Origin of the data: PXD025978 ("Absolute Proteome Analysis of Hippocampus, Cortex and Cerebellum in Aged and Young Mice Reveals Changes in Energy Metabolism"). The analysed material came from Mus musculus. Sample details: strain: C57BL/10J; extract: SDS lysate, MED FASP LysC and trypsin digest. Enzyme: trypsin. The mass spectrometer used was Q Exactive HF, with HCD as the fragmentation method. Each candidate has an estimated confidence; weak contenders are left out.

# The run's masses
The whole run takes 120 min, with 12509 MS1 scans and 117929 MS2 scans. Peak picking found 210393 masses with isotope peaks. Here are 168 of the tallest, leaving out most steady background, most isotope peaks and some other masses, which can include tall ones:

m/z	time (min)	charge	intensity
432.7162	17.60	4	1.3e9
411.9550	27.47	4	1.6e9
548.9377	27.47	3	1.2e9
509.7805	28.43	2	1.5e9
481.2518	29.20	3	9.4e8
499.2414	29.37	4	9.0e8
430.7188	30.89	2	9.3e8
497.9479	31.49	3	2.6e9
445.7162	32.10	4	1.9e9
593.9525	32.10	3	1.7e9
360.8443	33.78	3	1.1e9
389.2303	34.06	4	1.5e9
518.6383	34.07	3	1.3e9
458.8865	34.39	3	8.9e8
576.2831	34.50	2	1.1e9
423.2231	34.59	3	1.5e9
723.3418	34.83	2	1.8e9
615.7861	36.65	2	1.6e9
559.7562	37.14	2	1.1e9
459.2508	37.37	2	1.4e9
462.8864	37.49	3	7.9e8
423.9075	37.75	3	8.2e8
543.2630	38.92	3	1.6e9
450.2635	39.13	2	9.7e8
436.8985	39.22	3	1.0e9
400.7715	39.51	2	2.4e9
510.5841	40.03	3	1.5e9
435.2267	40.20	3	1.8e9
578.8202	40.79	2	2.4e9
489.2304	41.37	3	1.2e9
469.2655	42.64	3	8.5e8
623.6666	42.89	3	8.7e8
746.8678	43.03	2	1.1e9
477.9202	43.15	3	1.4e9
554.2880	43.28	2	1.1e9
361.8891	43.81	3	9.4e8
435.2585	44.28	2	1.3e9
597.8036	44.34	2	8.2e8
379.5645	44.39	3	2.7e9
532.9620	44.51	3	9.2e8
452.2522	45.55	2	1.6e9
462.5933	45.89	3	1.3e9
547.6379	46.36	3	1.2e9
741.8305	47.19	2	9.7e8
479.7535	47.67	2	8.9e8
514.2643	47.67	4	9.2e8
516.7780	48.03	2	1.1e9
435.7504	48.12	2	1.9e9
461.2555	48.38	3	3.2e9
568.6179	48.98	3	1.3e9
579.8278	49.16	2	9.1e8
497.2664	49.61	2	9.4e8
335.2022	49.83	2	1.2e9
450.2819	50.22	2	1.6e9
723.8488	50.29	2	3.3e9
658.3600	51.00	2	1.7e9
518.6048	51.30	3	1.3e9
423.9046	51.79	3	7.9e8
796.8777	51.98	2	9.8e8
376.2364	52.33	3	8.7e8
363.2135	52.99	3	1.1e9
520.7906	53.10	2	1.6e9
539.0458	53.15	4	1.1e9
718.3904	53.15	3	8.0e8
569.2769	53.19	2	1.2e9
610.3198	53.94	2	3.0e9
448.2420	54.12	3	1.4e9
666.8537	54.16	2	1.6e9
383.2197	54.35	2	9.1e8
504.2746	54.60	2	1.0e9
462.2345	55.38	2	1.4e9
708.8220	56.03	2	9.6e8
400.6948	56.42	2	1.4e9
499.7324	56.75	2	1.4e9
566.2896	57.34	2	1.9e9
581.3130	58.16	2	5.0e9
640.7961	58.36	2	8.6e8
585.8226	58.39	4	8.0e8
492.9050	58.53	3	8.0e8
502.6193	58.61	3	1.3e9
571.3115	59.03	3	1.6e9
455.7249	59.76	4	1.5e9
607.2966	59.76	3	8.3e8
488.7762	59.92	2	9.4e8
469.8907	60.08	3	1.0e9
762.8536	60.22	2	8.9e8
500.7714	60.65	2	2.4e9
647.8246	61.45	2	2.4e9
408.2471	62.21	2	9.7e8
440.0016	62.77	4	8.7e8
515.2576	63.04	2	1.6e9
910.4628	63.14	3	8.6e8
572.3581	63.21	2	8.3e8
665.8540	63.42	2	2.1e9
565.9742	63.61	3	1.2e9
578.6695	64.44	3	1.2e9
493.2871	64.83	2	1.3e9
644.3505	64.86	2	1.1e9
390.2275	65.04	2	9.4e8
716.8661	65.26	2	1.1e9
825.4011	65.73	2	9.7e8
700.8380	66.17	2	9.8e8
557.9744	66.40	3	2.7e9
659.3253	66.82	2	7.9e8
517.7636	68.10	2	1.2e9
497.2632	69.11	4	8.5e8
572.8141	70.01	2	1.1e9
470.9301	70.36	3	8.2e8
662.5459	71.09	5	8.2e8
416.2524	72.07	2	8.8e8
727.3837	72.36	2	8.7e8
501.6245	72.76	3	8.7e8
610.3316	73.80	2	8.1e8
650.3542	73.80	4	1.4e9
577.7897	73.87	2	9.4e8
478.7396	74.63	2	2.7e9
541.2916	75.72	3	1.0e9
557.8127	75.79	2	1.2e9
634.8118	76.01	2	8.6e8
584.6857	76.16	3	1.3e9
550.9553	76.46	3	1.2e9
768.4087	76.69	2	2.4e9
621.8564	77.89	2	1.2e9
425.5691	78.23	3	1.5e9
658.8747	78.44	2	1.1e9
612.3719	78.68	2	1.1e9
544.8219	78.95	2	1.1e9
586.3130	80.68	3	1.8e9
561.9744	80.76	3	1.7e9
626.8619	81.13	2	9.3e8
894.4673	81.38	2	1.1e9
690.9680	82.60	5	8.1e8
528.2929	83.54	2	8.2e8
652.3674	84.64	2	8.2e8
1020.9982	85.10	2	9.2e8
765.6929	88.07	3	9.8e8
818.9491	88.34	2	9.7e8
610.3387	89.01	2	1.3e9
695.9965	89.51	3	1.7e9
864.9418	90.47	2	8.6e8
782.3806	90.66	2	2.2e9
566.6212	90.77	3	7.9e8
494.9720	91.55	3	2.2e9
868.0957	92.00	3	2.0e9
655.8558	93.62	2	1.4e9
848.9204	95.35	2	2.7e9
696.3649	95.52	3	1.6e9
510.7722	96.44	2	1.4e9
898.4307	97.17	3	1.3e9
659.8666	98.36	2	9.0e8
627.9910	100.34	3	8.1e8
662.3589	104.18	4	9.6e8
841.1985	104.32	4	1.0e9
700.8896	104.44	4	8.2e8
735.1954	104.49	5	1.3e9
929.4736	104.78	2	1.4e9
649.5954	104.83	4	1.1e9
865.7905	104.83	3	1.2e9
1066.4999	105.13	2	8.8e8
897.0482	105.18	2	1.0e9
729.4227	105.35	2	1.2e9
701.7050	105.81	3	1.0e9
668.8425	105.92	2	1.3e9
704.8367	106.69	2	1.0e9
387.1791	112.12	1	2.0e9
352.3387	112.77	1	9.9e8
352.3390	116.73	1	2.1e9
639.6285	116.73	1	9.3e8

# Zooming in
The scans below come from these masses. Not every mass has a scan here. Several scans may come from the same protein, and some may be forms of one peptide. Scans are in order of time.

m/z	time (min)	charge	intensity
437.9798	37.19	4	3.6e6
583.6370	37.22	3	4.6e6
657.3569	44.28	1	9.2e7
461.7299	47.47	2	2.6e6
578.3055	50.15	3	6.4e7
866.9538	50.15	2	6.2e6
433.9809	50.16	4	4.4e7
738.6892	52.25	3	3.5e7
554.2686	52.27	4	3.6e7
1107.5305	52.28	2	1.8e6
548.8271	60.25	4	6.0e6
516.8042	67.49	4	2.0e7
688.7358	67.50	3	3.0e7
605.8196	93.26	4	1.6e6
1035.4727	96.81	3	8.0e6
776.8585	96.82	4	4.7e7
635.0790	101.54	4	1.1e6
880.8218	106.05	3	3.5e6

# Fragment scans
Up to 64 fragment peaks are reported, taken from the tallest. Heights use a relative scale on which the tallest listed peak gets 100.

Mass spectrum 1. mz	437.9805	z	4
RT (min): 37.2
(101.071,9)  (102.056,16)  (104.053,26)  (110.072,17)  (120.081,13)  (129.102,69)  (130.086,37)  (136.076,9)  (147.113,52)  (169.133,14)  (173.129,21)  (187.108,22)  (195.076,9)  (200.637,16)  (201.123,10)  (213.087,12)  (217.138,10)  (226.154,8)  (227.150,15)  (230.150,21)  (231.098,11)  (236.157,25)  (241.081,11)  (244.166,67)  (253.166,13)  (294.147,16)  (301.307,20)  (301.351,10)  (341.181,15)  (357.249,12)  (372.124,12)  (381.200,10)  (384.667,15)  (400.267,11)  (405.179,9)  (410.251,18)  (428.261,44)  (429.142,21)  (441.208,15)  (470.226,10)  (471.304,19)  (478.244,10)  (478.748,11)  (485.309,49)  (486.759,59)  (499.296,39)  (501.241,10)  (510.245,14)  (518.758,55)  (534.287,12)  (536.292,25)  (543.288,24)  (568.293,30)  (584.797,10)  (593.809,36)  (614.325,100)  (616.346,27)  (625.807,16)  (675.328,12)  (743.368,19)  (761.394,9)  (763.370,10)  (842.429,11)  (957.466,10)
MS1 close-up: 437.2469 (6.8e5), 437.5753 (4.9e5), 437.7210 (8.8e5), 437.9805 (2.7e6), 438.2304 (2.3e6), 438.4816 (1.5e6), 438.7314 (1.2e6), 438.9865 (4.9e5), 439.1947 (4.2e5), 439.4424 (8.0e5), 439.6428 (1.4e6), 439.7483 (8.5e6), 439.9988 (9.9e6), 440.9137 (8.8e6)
Peak annotations: 147.113 y(1) +K, 294.147 y(2) +M(+15.99), 518.758 y(8)(2+), 568.293 y(9)(2+) +V, 625.807 y(10)(2+) +D, 428.261 b(4), 499.296 b(5) +A, 614.325 b(6) +D, 543.288 b(10)(2+), 129.102 y(1)-H2O, 130.086 y(1)-NH3, 230.150 y(2)-CH4SO, 405.179 y(3)-H2O, 486.759 y(8)-CH4SO(2+), 510.245 y(8)-NH3(2+), 536.292 y(9)-CH4SO(2+), 593.809 y(10)-CH4SO(2+), 253.166 b(2)-NH3, 410.251 b(4)-H2O, 534.287 b(10)-H2O(2+), 400.267 a(4), 471.304 a(5), 101.071 Q immonium, 102.056 E immonium, 104.053 M immonium
Match: LRGTADVTRDLQEM(+15.99)K, probability 0.99
From: Solute carrier family 2, facilitated glucose transporter member 1 (Slc2a1, P17809)

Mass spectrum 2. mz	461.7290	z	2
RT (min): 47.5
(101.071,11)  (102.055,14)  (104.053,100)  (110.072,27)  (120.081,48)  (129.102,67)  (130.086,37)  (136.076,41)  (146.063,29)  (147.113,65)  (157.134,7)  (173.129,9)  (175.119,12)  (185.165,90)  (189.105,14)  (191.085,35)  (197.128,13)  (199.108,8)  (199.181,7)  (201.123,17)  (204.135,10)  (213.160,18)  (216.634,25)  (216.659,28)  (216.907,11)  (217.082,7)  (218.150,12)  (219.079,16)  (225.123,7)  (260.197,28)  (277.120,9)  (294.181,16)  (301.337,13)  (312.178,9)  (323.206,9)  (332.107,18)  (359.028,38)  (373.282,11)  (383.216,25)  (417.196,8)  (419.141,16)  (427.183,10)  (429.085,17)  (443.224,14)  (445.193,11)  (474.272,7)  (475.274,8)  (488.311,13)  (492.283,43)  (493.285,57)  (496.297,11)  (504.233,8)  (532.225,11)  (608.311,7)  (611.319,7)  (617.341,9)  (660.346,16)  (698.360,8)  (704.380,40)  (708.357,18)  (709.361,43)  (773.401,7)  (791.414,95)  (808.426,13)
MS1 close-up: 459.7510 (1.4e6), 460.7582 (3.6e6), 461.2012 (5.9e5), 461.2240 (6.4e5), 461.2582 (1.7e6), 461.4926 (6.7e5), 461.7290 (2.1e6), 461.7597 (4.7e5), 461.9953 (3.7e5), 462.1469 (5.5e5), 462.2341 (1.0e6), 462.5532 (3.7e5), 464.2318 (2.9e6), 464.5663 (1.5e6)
Peak annotations: 147.113 y(1) +K, 260.197 y(2) +L, 373.282 y(3) +L, 488.311 y(4) +D, 617.341 y(5) +E, 704.380 y(6) +S, 791.414 y(7) +S, 219.079 b(2) +MS, 129.102 y(1)-H2O, 130.086 y(1)-NH3, 773.401 y(7)-H2O, 191.085 a(2), 332.107 internal SED, 419.141 internal SSED, 445.193 internal SEDL, 102.055 E immonium, 104.053 M immonium
Match: MSSEDLLK, probability 0.99
From: Dedicator of cytokinesis protein 10 (Dock10, Q8BZN6)

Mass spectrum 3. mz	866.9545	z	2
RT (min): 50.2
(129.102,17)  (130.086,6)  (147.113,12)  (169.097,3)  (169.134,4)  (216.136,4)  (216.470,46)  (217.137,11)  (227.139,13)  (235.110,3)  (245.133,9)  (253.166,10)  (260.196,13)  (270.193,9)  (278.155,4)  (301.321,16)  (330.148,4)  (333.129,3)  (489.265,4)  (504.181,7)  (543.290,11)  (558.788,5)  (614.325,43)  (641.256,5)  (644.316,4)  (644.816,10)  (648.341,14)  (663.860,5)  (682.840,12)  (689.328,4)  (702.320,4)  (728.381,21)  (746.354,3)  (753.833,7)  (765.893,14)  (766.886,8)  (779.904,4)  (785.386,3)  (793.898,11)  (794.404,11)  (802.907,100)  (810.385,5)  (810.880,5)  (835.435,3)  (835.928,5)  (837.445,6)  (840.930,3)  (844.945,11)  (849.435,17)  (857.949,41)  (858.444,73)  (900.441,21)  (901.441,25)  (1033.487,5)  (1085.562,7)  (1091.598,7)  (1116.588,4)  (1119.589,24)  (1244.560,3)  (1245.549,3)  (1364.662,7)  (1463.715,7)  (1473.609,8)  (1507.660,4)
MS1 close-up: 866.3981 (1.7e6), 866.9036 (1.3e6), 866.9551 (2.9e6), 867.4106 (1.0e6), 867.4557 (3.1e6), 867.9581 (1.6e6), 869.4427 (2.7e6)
Compared with scan 1, this peptide measures about 16.00 Da lighter. The peaks in common include scan 1's b(6), b(10)(2+) and y(1). Moved by the same mass: that scan's y(2) to 278.155.
Peak annotations: 147.113 y(1) +K, 278.155 y(2) +M, 648.341 y(5) +LQE, 1119.589 y(9), 1463.715 y(13), 270.193 b(2) +LR, 614.325 b(6), 1085.562 b(10), 543.290 b(10)(2+), 663.860 b(12)(2+) +LQ, 728.381 b(13)(2+) +E, 793.898 b(14)(2+) +M, 129.102 y(1)-H2O, 130.086 y(1)-NH3, 901.441 y(7)-H2O, 644.316 y(11)-H2O(2+), 644.816 y(11)-NH3(2+), 253.166 b(2)-NH3, 785.386 b(14)-NH3(2+), 857.949 precursor-H2O(2+), 858.444 precursor-NH3(2+), 794.404 b(14)(2+) 13C
Match: LRGTADVTRDLQEMK, probability 0.90
From: Solute carrier family 2, facilitated glucose transporter member 1 (Slc2a1, P17809)

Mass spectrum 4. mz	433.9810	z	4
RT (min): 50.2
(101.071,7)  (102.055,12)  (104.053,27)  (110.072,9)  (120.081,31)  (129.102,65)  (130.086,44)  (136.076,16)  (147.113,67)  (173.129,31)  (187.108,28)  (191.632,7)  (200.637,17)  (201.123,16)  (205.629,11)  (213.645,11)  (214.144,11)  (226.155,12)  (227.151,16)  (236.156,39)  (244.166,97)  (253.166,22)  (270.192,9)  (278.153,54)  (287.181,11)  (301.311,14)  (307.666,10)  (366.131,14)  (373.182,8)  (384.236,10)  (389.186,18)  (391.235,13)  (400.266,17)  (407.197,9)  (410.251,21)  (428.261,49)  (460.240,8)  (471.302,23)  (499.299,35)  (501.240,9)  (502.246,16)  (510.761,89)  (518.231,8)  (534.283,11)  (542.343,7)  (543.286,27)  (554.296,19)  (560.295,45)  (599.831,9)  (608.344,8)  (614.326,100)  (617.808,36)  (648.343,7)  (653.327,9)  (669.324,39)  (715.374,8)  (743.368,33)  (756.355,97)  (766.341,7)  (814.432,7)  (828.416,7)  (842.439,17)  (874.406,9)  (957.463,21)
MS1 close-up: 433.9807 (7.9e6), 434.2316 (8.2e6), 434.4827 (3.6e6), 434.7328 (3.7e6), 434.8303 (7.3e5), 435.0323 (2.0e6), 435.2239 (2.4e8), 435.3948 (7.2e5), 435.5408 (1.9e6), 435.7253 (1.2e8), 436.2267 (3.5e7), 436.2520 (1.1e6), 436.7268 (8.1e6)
Same neutral mass as scan 3, in a different charge state and at about the same time. Shared peaks include scan 3's b(2), b(6), b(10)(2+), y(1), y(2) and y(5).
Peak annotations: 147.113 y(1) +K, 278.153 y(2) +M, 407.197 y(3) +E, 648.343 y(5) +LQ, 460.240 y(7)(2+) +RD, 510.761 y(8)(2+) +T, 560.295 y(9)(2+) +V, 617.808 y(10)(2+) +D, 653.327 y(11)(2+) +A, 270.192 b(2) +LR, 428.261 b(4) +GT, 499.299 b(5) +A, 614.326 b(6) +D, 307.666 b(6)(2+), 543.286 b(10)(2+), 599.831 b(11)(2+) +L, 129.102 y(1)-H2O, 130.086 y(1)-NH3, 389.186 y(3)-H2O, 518.231 y(4)-NH3, 373.182 y(6)-H2O(2+), 502.246 y(8)-NH3(2+), 253.166 b(2)-NH3, 410.251 b(4)-H2O, 205.629 b(4)-H2O(2+), 534.283 b(10)-H2O(2+), 400.266 a(4), 471.302 a(5), 173.129 internal VT-CO, 201.123 internal VT, 101.071 Q immonium, 102.055 E immonium, 104.053 M immonium
Match: LRGTADVTRDLQEMK, probability 0.99
From: Solute carrier family 2, facilitated glucose transporter member 1 (Slc2a1, P17809)

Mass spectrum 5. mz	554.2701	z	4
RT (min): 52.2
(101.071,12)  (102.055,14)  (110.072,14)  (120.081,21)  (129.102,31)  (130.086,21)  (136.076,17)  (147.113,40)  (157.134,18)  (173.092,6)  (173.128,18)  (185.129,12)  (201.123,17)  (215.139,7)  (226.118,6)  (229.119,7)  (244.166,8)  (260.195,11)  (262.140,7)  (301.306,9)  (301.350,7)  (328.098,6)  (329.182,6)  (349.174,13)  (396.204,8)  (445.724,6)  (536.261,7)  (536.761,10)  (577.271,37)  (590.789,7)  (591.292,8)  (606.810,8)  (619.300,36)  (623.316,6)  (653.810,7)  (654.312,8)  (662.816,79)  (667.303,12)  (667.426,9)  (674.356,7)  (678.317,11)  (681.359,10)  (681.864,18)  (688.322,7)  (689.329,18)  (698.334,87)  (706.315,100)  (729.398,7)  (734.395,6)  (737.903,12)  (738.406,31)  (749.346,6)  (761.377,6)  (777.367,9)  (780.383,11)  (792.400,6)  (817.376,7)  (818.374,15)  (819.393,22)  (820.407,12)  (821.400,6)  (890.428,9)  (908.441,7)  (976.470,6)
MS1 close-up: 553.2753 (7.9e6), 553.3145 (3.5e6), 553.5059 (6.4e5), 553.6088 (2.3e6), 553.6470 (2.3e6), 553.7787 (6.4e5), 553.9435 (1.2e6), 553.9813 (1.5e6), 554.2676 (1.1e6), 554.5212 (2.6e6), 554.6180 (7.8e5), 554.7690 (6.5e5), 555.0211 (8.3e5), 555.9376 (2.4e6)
Peak annotations: 147.113 y(1) +K, 262.140 y(2) +D, 349.174 y(3) +S, 749.346 y(8), 590.789 y(11)(2+) +FRQ, 619.300 y(12)(2+) +G, 662.816 y(13)(2+) +S, 698.334 y(14)(2+) +A, 577.271 b(5), 706.315 b(6) +E, 819.393 b(7) +I, 890.428 b(8) +A, 445.724 b(8)(2+), 591.292 b(11)(2+) +SGF, 129.102 y(1)-H2O, 130.086 y(1)-NH3, 653.810 y(13)-H2O(2+), 654.312 y(13)-NH3(2+), 689.329 y(14)-H2O(2+), 678.317 a(6), 157.134 internal IA-CO, 185.129 internal IA, 329.182 internal IASG, 101.071 Q immonium, 102.055 E immonium, 120.081 F immonium
Match: GRTFDEIASGFRQGGASQSDK, probability 0.99
From: Solute carrier family 2, facilitated glucose transporter member 1 (Slc2a1, P17809)

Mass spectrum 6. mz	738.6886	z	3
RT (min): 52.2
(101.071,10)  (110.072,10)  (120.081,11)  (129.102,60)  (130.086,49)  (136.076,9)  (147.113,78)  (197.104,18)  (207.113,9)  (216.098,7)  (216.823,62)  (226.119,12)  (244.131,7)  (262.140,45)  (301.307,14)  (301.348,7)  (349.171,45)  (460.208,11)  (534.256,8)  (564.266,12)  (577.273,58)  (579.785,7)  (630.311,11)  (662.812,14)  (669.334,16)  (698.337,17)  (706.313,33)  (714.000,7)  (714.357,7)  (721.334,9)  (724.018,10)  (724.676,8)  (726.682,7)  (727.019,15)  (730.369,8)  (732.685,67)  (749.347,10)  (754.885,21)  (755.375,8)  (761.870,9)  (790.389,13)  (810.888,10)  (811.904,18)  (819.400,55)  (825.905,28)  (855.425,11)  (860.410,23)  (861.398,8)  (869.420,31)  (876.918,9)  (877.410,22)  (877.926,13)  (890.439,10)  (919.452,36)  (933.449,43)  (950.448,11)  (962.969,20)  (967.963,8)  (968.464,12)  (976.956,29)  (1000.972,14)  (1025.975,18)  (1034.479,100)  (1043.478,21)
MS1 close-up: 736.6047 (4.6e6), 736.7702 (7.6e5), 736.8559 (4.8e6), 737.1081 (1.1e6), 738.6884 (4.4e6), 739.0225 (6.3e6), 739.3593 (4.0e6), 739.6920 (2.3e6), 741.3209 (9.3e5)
The same neutral mass as scan 5, in a different charge state and at about the same time. The peaks in common include that scan's b(7), b(8), y(1), y(2), y(3), y(8), y(13)(2+) and y(14)(2+).
Peak annotations: 147.113 y(1) +K, 262.140 y(2) +D, 349.171 y(3) +S, 564.266 y(5) +SQ, 749.347 y(8) +GGA, 877.410 y(9) +Q, 662.812 y(13)(2+), 698.337 y(14)(2+) +A, 754.885 y(15)(2+) +I, 876.918 y(17)(2+) +DE, 950.448 y(18)(2+) +F, 1000.972 y(19)(2+) +T, 577.273 b(5), 706.313 b(6) +E, 819.400 b(7) +I, 890.439 b(8) +A, 1034.479 b(10) +SG, 669.334 b(12)(2+) +FR, 761.870 b(14)(2+) +QG, 790.389 b(15)(2+) +G, 825.905 b(16)(2+) +A, 869.420 b(17)(2+) +S, 933.449 b(18)(2+) +Q, 976.956 b(19)(2+) +S, 129.102 y(1)-H2O, 130.086 y(1)-NH3, 244.131 y(2)-H2O, 460.208 y(4)-NH3, 810.888 y(16)-NH3(2+), 197.104 b(2)-NH3, 860.410 b(17)-H2O(2+), 967.963 b(19)-H2O(2+), 968.464 b(19)-NH3(2+), 1025.975 b(20)-NH3(2+), 732.685 precursor-H2O(3+), 216.098 internal SQ, 101.071 Q immonium, 120.081 F immonium
Match: GRTFDEIASGFRQGGASQSDK, probability 0.99
From: Solute carrier family 2, facilitated glucose transporter member 1 (Slc2a1, P17809)

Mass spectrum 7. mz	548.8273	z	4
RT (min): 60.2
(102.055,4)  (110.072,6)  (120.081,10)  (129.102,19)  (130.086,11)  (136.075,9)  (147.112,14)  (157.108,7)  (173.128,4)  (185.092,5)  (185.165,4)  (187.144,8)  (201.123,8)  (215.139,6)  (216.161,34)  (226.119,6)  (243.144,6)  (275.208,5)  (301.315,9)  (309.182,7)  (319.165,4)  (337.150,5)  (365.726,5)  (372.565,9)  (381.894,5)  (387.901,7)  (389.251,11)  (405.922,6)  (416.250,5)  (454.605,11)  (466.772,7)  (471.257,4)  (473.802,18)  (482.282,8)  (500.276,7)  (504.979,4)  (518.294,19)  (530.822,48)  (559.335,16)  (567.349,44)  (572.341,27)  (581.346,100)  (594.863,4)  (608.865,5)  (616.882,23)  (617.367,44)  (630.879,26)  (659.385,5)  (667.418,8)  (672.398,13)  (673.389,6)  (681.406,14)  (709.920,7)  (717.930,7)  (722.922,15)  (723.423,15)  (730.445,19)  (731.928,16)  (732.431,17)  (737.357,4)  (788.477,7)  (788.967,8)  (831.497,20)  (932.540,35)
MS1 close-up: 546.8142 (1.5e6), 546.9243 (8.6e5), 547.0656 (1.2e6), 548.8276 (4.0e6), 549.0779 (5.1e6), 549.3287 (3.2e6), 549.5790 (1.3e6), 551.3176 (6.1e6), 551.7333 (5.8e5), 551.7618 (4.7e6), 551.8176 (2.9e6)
Peak annotations: 147.112 y(1) +K, 275.208 y(2) +K, 389.251 y(3) +N, 518.294 y(4) +E, 617.367 y(5) +V, 309.182 y(5)(2+), 730.445 y(6) +L, 365.726 y(6)(2+), 831.497 y(7) +T, 416.250 y(7)(2+), 932.540 y(8) +T, 466.772 y(8)(2+), 673.389 y(12)(2+), 473.802 b(9)(2+), 530.822 b(10)(2+) +N, 581.346 b(11)(2+) +T, 387.901 b(11)(3+), 630.879 b(12)(2+) +V, 681.406 b(13)(2+) +T, 454.605 b(13)(3+), 731.928 b(14)(2+) +T, 788.477 b(15)(2+) +L, 129.102 y(1)-H2O, 130.086 y(1)-NH3, 572.341 b(11)-H2O(2+), 672.398 b(13)-H2O(2+), 722.922 b(14)-H2O(2+), 723.423 b(14)-NH3(2+), 173.128 internal TV-CO, 187.144 internal TL-CO, 201.123 internal TV, 215.139 internal TL, 243.144 internal NK, 471.257 internal VENK, 102.055 E immonium, 732.431 b(14)(2+) 13C
Match: RPPVLRAGVNTVTTLVENKK, probability 0.99
From: Large ribosomal subunit protein eL8 (Rpl7a, P12970)

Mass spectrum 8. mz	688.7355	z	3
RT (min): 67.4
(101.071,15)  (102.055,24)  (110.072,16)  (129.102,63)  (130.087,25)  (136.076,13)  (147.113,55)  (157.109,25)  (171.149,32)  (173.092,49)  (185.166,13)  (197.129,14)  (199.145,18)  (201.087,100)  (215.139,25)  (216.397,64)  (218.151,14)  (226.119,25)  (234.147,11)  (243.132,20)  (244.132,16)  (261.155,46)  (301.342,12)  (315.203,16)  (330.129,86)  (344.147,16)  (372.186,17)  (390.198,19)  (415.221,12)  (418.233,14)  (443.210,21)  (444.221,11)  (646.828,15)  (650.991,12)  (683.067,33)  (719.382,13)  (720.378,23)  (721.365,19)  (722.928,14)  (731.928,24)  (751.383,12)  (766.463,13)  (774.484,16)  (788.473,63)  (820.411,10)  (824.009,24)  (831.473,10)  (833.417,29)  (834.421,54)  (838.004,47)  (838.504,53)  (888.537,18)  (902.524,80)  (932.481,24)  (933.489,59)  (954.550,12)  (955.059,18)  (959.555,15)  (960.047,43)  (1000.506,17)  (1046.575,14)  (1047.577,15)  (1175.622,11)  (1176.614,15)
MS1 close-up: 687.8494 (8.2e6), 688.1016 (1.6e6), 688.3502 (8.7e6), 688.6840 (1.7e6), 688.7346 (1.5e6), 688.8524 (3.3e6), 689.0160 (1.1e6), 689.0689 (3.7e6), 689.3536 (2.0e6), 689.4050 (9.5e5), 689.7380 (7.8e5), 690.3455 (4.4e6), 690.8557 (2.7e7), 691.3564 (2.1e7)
Against scan 7, the neutral mass is about 128.10 Da lighter. The peaks in common include scan 7's b(14)(2+), b(15)(2+) and y(1). Moved by the same mass: scan 7's y(3) to 261.155 (y(2) here), y(4) to 390.198 (y(3) here).
Peak annotations: 147.113 y(1) +K, 261.155 y(2) +N, 390.198 y(3) +E, 954.550 y(18)(2+), 731.928 b(14)(2+), 788.473 b(15)(2+) +L, 838.004 b(16)(2+) +V, 902.524 b(17)(2+) +E, 959.555 b(18)(2+) +N, 129.102 y(1)-H2O, 130.087 y(1)-NH3, 244.132 y(2)-NH3, 372.186 y(3)-H2O, 722.928 b(14)-H2O(2+), 683.067 precursor-NH3(3+), 102.055 E immonium, 838.504 b(16)(2+) 13C, 955.059 y(18)(2+) 13C
Match: RPPVLRAGVNTVTTLVENK, probability 0.90
From: Large ribosomal subunit protein eL8 (Rpl7a, P12970)

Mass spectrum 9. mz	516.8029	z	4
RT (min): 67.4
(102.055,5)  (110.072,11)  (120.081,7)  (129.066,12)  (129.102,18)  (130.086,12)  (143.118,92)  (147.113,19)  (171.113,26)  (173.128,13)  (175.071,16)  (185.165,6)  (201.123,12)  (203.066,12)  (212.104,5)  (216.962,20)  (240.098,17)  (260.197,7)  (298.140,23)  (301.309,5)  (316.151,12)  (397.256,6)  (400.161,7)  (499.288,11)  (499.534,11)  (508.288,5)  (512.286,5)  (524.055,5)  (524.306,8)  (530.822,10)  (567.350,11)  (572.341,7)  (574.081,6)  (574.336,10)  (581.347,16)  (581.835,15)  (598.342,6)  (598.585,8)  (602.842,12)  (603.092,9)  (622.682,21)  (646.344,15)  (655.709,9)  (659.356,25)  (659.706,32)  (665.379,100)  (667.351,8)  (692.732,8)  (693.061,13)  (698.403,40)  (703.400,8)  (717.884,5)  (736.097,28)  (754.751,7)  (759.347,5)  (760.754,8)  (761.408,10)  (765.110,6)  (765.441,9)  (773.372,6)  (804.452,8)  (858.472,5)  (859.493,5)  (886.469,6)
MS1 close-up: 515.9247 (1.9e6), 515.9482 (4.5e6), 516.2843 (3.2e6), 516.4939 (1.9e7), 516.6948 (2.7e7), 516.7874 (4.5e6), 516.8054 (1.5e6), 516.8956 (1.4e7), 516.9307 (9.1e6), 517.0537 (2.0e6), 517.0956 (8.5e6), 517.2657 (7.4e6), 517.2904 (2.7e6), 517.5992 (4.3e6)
Against scan 7, the neutral mass is about 128.10 Da lighter. The peaks in common include scan 7's b(10)(2+), b(11)(2+) and y(1). Moved by the same mass: scan 7's y(7) to 703.400 (y(6) here), y(8) to 804.452 (y(7) here).
Peak annotations: 147.113 y(1) +K, 703.400 y(6), 804.452 y(7) +T, 530.822 b(10)(2+), 581.347 b(11)(2+) +T, 129.102 y(1)-H2O, 130.086 y(1)-NH3, 572.341 b(11)-H2O(2+), 102.055 E immonium
Match: RPPVLRAGVNTVTTLVENK, probability 0.90
From: Large ribosomal subunit protein eL8 (Rpl7a, P12970)

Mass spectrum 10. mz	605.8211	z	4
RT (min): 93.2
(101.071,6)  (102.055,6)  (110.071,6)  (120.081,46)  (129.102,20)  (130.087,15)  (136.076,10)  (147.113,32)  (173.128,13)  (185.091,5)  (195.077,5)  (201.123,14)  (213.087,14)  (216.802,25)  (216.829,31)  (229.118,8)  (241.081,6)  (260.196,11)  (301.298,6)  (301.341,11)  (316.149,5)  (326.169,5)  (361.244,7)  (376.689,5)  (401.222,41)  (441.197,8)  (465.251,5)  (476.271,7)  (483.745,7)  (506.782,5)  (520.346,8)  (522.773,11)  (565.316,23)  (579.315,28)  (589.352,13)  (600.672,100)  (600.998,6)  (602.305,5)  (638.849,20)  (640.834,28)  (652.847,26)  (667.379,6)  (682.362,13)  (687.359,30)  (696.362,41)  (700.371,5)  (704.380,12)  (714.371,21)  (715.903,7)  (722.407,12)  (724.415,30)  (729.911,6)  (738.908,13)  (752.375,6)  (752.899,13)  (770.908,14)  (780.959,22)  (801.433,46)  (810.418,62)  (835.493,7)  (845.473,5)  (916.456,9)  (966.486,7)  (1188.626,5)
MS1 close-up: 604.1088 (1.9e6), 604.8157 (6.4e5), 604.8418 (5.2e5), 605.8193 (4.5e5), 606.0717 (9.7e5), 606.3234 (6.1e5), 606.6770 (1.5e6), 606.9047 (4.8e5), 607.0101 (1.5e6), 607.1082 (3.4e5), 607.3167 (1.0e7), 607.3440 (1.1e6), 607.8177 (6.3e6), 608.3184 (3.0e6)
Peak annotations: 147.113 y(1) +K, 260.196 y(2) +L, 361.244 y(3) +T, 476.271 y(4) +D, 589.352 y(5) +I, 704.380 y(6) +D, 801.433 y(7) +P, 401.222 y(7)(2+), 916.456 y(8) +D, 522.773 b(9)(2+), 579.315 b(10)(2+) +L, 652.847 b(11)(2+) +F, 696.362 b(12)(2+) +S, 752.899 b(13)(2+) +L, 810.418 b(14)(2+) +D, 129.102 y(1)-H2O, 130.087 y(1)-NH3, 185.091 b(2)-H2O, 173.128 internal SL-CO, 201.123 internal SL, 213.087 internal DP, 229.118 internal LD, 316.149 internal SLD, 326.169 internal LDP, 441.197 internal LDPD, 120.081 F immonium
Match: TTRNMGRLNLFSLDPDIDTLK, probability 0.99
From: Dedicator of cytokinesis protein 10 (Dock10, Q8BZN6)

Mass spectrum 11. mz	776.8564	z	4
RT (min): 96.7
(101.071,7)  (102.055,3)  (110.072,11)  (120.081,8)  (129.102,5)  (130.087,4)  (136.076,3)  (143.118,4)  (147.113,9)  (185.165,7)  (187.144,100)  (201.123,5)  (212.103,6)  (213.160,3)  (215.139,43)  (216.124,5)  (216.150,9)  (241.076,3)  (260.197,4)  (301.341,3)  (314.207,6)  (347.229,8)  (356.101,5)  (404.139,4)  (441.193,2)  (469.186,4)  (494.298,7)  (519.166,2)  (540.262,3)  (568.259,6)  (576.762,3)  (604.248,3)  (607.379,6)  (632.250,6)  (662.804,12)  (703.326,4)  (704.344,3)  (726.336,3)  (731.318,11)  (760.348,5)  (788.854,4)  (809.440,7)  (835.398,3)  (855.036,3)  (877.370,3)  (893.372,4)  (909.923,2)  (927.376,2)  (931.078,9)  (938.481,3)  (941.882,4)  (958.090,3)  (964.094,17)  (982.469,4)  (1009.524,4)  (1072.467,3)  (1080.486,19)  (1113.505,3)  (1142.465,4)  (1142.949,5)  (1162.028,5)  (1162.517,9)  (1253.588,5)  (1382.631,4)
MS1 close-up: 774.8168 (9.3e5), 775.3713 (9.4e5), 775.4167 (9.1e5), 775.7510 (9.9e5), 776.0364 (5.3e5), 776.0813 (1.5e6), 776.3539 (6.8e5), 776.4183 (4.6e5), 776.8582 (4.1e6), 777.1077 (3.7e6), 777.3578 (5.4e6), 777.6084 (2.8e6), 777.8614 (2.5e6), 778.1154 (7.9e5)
Peak annotations: 147.113 y(1) +K, 260.197 y(2) +I, 347.229 y(3) +S, 494.298 y(4) +F, 607.379 y(5) +I, 809.440 y(7) +SD, 938.481 y(8) +E, 1009.524 y(9) +A, 1253.588 y(11) +DE, 1382.631 y(12) +E, 760.348 y(13)(2+) +H, 788.854 y(14)(2+) +G, 909.923 y(16)(2+) +EI, 1080.486 y(19)(2+) +PED, 855.036 y(22)(3+) +CHY, 893.372 y(23)(3+) +D, 931.078 y(24)(3+) +L, 964.094 y(25)(3+) +V, 215.139 b(2) +TL, 314.207 b(3) +V, 129.102 y(1)-H2O, 130.087 y(1)-NH3, 187.144 a(2), 185.165 internal LV-CO, 201.123 internal SI, 213.160 internal LV, 241.076 internal CH, 356.101 internal DCH, 404.139 internal CHY, 469.186 internal LDCH, 519.166 internal DCHY, 102.055 E immonium, 110.072 H immonium, 120.081 F immonium, 136.076 Y immonium
Match: TLVLDCHYPEDEIGHEDEAESDIFSIK, probability 0.99
From: Complement component 1 Q subcomponent-binding protein, mitochondrial (C1qbp, O35658)

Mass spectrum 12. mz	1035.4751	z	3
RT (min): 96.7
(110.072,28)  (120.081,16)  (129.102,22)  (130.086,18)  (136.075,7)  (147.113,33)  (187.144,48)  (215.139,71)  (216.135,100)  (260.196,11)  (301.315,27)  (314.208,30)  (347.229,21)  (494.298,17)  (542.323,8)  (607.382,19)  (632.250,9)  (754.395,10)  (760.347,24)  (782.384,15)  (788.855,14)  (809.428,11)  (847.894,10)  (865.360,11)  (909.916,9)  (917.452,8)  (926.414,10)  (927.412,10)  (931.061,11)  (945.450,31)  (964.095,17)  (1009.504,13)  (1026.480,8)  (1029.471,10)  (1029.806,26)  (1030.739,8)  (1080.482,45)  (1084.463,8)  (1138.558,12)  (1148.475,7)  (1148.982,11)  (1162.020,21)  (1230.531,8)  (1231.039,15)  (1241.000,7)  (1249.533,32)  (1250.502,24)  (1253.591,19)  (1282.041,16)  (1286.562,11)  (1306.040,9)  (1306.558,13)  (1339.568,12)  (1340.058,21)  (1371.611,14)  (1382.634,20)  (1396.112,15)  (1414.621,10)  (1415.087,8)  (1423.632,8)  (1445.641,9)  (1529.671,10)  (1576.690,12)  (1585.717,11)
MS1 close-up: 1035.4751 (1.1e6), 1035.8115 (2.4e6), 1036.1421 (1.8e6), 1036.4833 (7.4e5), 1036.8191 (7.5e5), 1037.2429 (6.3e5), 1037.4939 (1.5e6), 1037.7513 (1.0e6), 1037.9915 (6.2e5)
Same neutral mass as scan 11, in a different charge state and at about the same time. The peaks in common include that scan's y(9), y(11), y(12), y(13)(2+), y(14)(2+), y(16)(2+), y(19)(2+) and y(25)(3+).
Peak annotations: 147.113 y(1) +K, 260.196 y(2) +I, 347.229 y(3) +S, 494.298 y(4) +F, 607.382 y(5) +I, 809.428 y(7) +SD, 1009.504 y(9) +AE, 1138.558 y(10) +E, 1253.591 y(11) +D, 1382.634 y(12) +E, 760.347 y(13)(2+) +H, 1576.690 y(14) +G, 788.855 y(14)(2+), 909.916 y(16)(2+) +EI, 1080.482 y(19)(2+) +PED, 1162.020 y(20)(2+) +Y, 1230.531 y(21)(2+) +H, 1282.041 y(22)(2+) +C, 1339.568 y(23)(2+) +D, 1396.112 y(24)(2+) +L, 1445.641 y(25)(2+) +V, 964.095 y(25)(3+), 215.139 b(2) +TL, 314.208 b(3) +V, 542.323 b(5) +LD, 782.384 b(7) +CH, 945.450 b(8) +Y, 1286.562 b(11) +PED, 1585.717 b(14) +EIG, 926.414 b(16)(2+) +HE, 1148.475 b(20)(2+), 1249.533 b(22)(2+) +SD, 1306.040 b(23)(2+) +I, 129.102 y(1)-H2O, 130.086 y(1)-NH3, 187.144 a(2), 754.395 a(7), 917.452 a(8), 1029.471 precursor-H2O(3+), 1029.806 precursor-NH3(3+), 110.072 H immonium, 120.081 F immonium, 136.075 Y immonium, 1148.982 b(20)(2+) 13C, 1231.039 y(21)(2+) 13C, 1340.058 y(23)(2+) 13C
Match: TLVLDCHYPEDEIGHEDEAESDIFSIK, probability 0.99
From: Complement component 1 Q subcomponent-binding protein, mitochondrial (C1qbp, O35658)

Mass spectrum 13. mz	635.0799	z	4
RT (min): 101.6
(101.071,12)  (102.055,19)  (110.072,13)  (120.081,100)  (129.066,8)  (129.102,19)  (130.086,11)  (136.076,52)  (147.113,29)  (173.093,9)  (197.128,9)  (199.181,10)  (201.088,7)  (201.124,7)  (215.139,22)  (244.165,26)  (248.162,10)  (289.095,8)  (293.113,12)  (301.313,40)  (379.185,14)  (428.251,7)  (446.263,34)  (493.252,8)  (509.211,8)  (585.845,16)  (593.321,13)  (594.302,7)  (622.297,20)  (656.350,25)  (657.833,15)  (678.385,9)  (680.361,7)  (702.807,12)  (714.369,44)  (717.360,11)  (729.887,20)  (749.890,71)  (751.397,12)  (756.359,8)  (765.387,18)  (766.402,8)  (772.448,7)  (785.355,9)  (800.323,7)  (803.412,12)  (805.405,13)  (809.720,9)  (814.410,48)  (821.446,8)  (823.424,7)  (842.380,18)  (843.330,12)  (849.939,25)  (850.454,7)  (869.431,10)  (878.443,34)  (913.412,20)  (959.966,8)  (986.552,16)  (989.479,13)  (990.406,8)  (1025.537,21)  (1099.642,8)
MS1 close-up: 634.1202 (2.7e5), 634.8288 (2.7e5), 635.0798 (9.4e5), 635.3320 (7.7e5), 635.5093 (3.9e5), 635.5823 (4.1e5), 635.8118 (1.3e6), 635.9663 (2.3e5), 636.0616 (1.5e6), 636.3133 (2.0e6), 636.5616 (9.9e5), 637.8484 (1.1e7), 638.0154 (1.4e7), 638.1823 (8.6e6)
Peak annotations: 147.113 y(1) +K, 986.552 y(8), 1099.642 y(9) +L, 585.845 y(10)(2+) +A, 678.385 y(12)(2+) +GQ, 729.887 y(13)(2+) +C, 765.387 y(20)(3+), 129.102 y(1)-H2O, 130.086 y(1)-NH3, 814.410 y(15)-NH3(2+), 656.350 b(5)-H2O, 803.412 b(6)-H2O, 989.479 b(8)-H2O, 102.055 a(1), 215.139 a(2), 289.095 internal CGQ, 101.071 Q immonium, 120.081 F immonium
Match: EIFRQFADACGQALDVNERLIK selected as M+1, probability 0.90
From: Dedicator of cytokinesis protein 10 (Dock10, Q8BZN6)

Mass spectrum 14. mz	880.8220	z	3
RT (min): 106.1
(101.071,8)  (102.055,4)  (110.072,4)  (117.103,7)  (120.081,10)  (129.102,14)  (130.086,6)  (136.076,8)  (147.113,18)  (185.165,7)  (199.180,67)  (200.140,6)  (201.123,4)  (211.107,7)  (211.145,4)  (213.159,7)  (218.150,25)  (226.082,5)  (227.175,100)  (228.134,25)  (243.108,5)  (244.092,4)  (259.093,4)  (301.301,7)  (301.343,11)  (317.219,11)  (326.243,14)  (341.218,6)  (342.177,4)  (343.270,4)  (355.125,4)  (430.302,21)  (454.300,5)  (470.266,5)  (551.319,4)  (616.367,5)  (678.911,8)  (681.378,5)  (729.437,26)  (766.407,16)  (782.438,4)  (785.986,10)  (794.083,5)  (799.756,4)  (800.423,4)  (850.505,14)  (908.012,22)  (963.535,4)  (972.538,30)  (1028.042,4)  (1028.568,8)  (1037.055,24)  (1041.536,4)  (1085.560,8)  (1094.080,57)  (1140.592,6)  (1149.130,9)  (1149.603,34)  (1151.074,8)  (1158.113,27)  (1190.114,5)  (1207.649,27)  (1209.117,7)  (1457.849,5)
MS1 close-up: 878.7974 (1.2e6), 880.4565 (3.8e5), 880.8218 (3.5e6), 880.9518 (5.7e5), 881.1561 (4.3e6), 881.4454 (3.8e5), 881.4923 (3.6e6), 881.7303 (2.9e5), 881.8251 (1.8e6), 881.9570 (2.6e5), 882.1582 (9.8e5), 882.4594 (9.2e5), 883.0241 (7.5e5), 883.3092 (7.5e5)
Peak annotations: 147.113 y(1) +K, 218.150 y(2) +A, 317.219 y(3) +V, 430.302 y(4) +I, 616.367 y(6) +AD, 678.911 y(13)(2+), 1457.849 y(14) +T, 785.986 y(15)(2+) +I, 850.505 y(16)(2+) +E, 908.012 y(17)(2+) +D, 972.538 y(18)(2+) +E, 1037.055 y(19)(2+) +E, 1094.080 y(20)(2+) +N, 1158.113 y(21)(2+) +Q, 1207.649 y(22)(2+) +V, 227.175 b(2) +IL, 326.243 b(3) +V, 454.300 b(4) +Q, 129.102 y(1)-H2O, 130.086 y(1)-NH3, 200.140 y(2)-H2O, 201.123 y(2)-NH3, 963.535 y(18)-H2O(2+), 1028.042 y(19)-H2O(2+), 1085.560 y(20)-NH3(2+), 1149.603 y(21)-NH3(2+), 551.319 b(5)-NH3, 199.180 a(2), 185.165 internal LV-CO, 213.159 internal LV, 226.082 internal NE-H2O, 228.134 internal VQ, 243.108 internal QN, 244.092 internal NE, 259.093 internal EE, 341.218 internal LVQ, 342.177 internal VQN, 101.071 Q immonium, 102.055 E immonium
Match: ILVQNEEDEITATVTRVLADIVAK, probability 0.99
From: Dedicator of cytokinesis protein 10 (Dock10, Q8BZN6)

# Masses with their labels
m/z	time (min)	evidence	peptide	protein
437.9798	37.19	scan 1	LRGTADVTRDLQEM(+15.99)K	Slc2a1
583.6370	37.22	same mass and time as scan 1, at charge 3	LRGTADVTRDLQEM(+15.99)K	Slc2a1
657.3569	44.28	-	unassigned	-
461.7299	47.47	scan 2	MSSEDLLK	Dock10
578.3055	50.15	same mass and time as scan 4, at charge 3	LRGTADVTRDLQEMK	Slc2a1
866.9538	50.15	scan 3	LRGTADVTRDLQEMK	Slc2a1
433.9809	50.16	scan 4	LRGTADVTRDLQEMK	Slc2a1
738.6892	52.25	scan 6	GRTFDEIASGFRQGGASQSDK	Slc2a1
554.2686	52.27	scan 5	GRTFDEIASGFRQGGASQSDK	Slc2a1
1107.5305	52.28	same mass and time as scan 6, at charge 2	GRTFDEIASGFRQGGASQSDK	Slc2a1
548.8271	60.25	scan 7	RPPVLRAGVNTVTTLVENKK	Rpl7a
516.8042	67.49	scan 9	RPPVLRAGVNTVTTLVENK	Rpl7a
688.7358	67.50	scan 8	RPPVLRAGVNTVTTLVENK	Rpl7a
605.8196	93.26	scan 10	TTRNMGRLNLFSLDPDIDTLK	Dock10
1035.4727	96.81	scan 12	TLVLDCHYPEDEIGHEDEAESDIFSIK	C1qbp
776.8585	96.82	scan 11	TLVLDCHYPEDEIGHEDEAESDIFSIK	C1qbp
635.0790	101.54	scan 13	EIFRQFADACGQALDVNERLIK selected as M+1	Dock10
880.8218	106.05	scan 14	ILVQNEEDEITATVTRVLADIVAK	Dock10

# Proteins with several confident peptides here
- Scans 1, 3, 4, 5 and 6: 2 peptides of Solute carrier family 2, facilitated glucose transporter member 1 (Slc2a1, P17809). These scans cover residues 231-245 and 457-477 of its 492 residues.
- Scans 2, 10, 13 and 14: 4 peptides of Dedicator of cytokinesis protein 10 (Dock10, Q8BZN6). These scans cover residues 350-370, 589-596, 912-935 and 2099-2120 of its 2187 residues.
- Scans 7, 8 and 9: 2 peptides of Large ribosomal subunit protein eL8 (Rpl7a, P12970). These scans cover residues 132-151 of its 266 residues.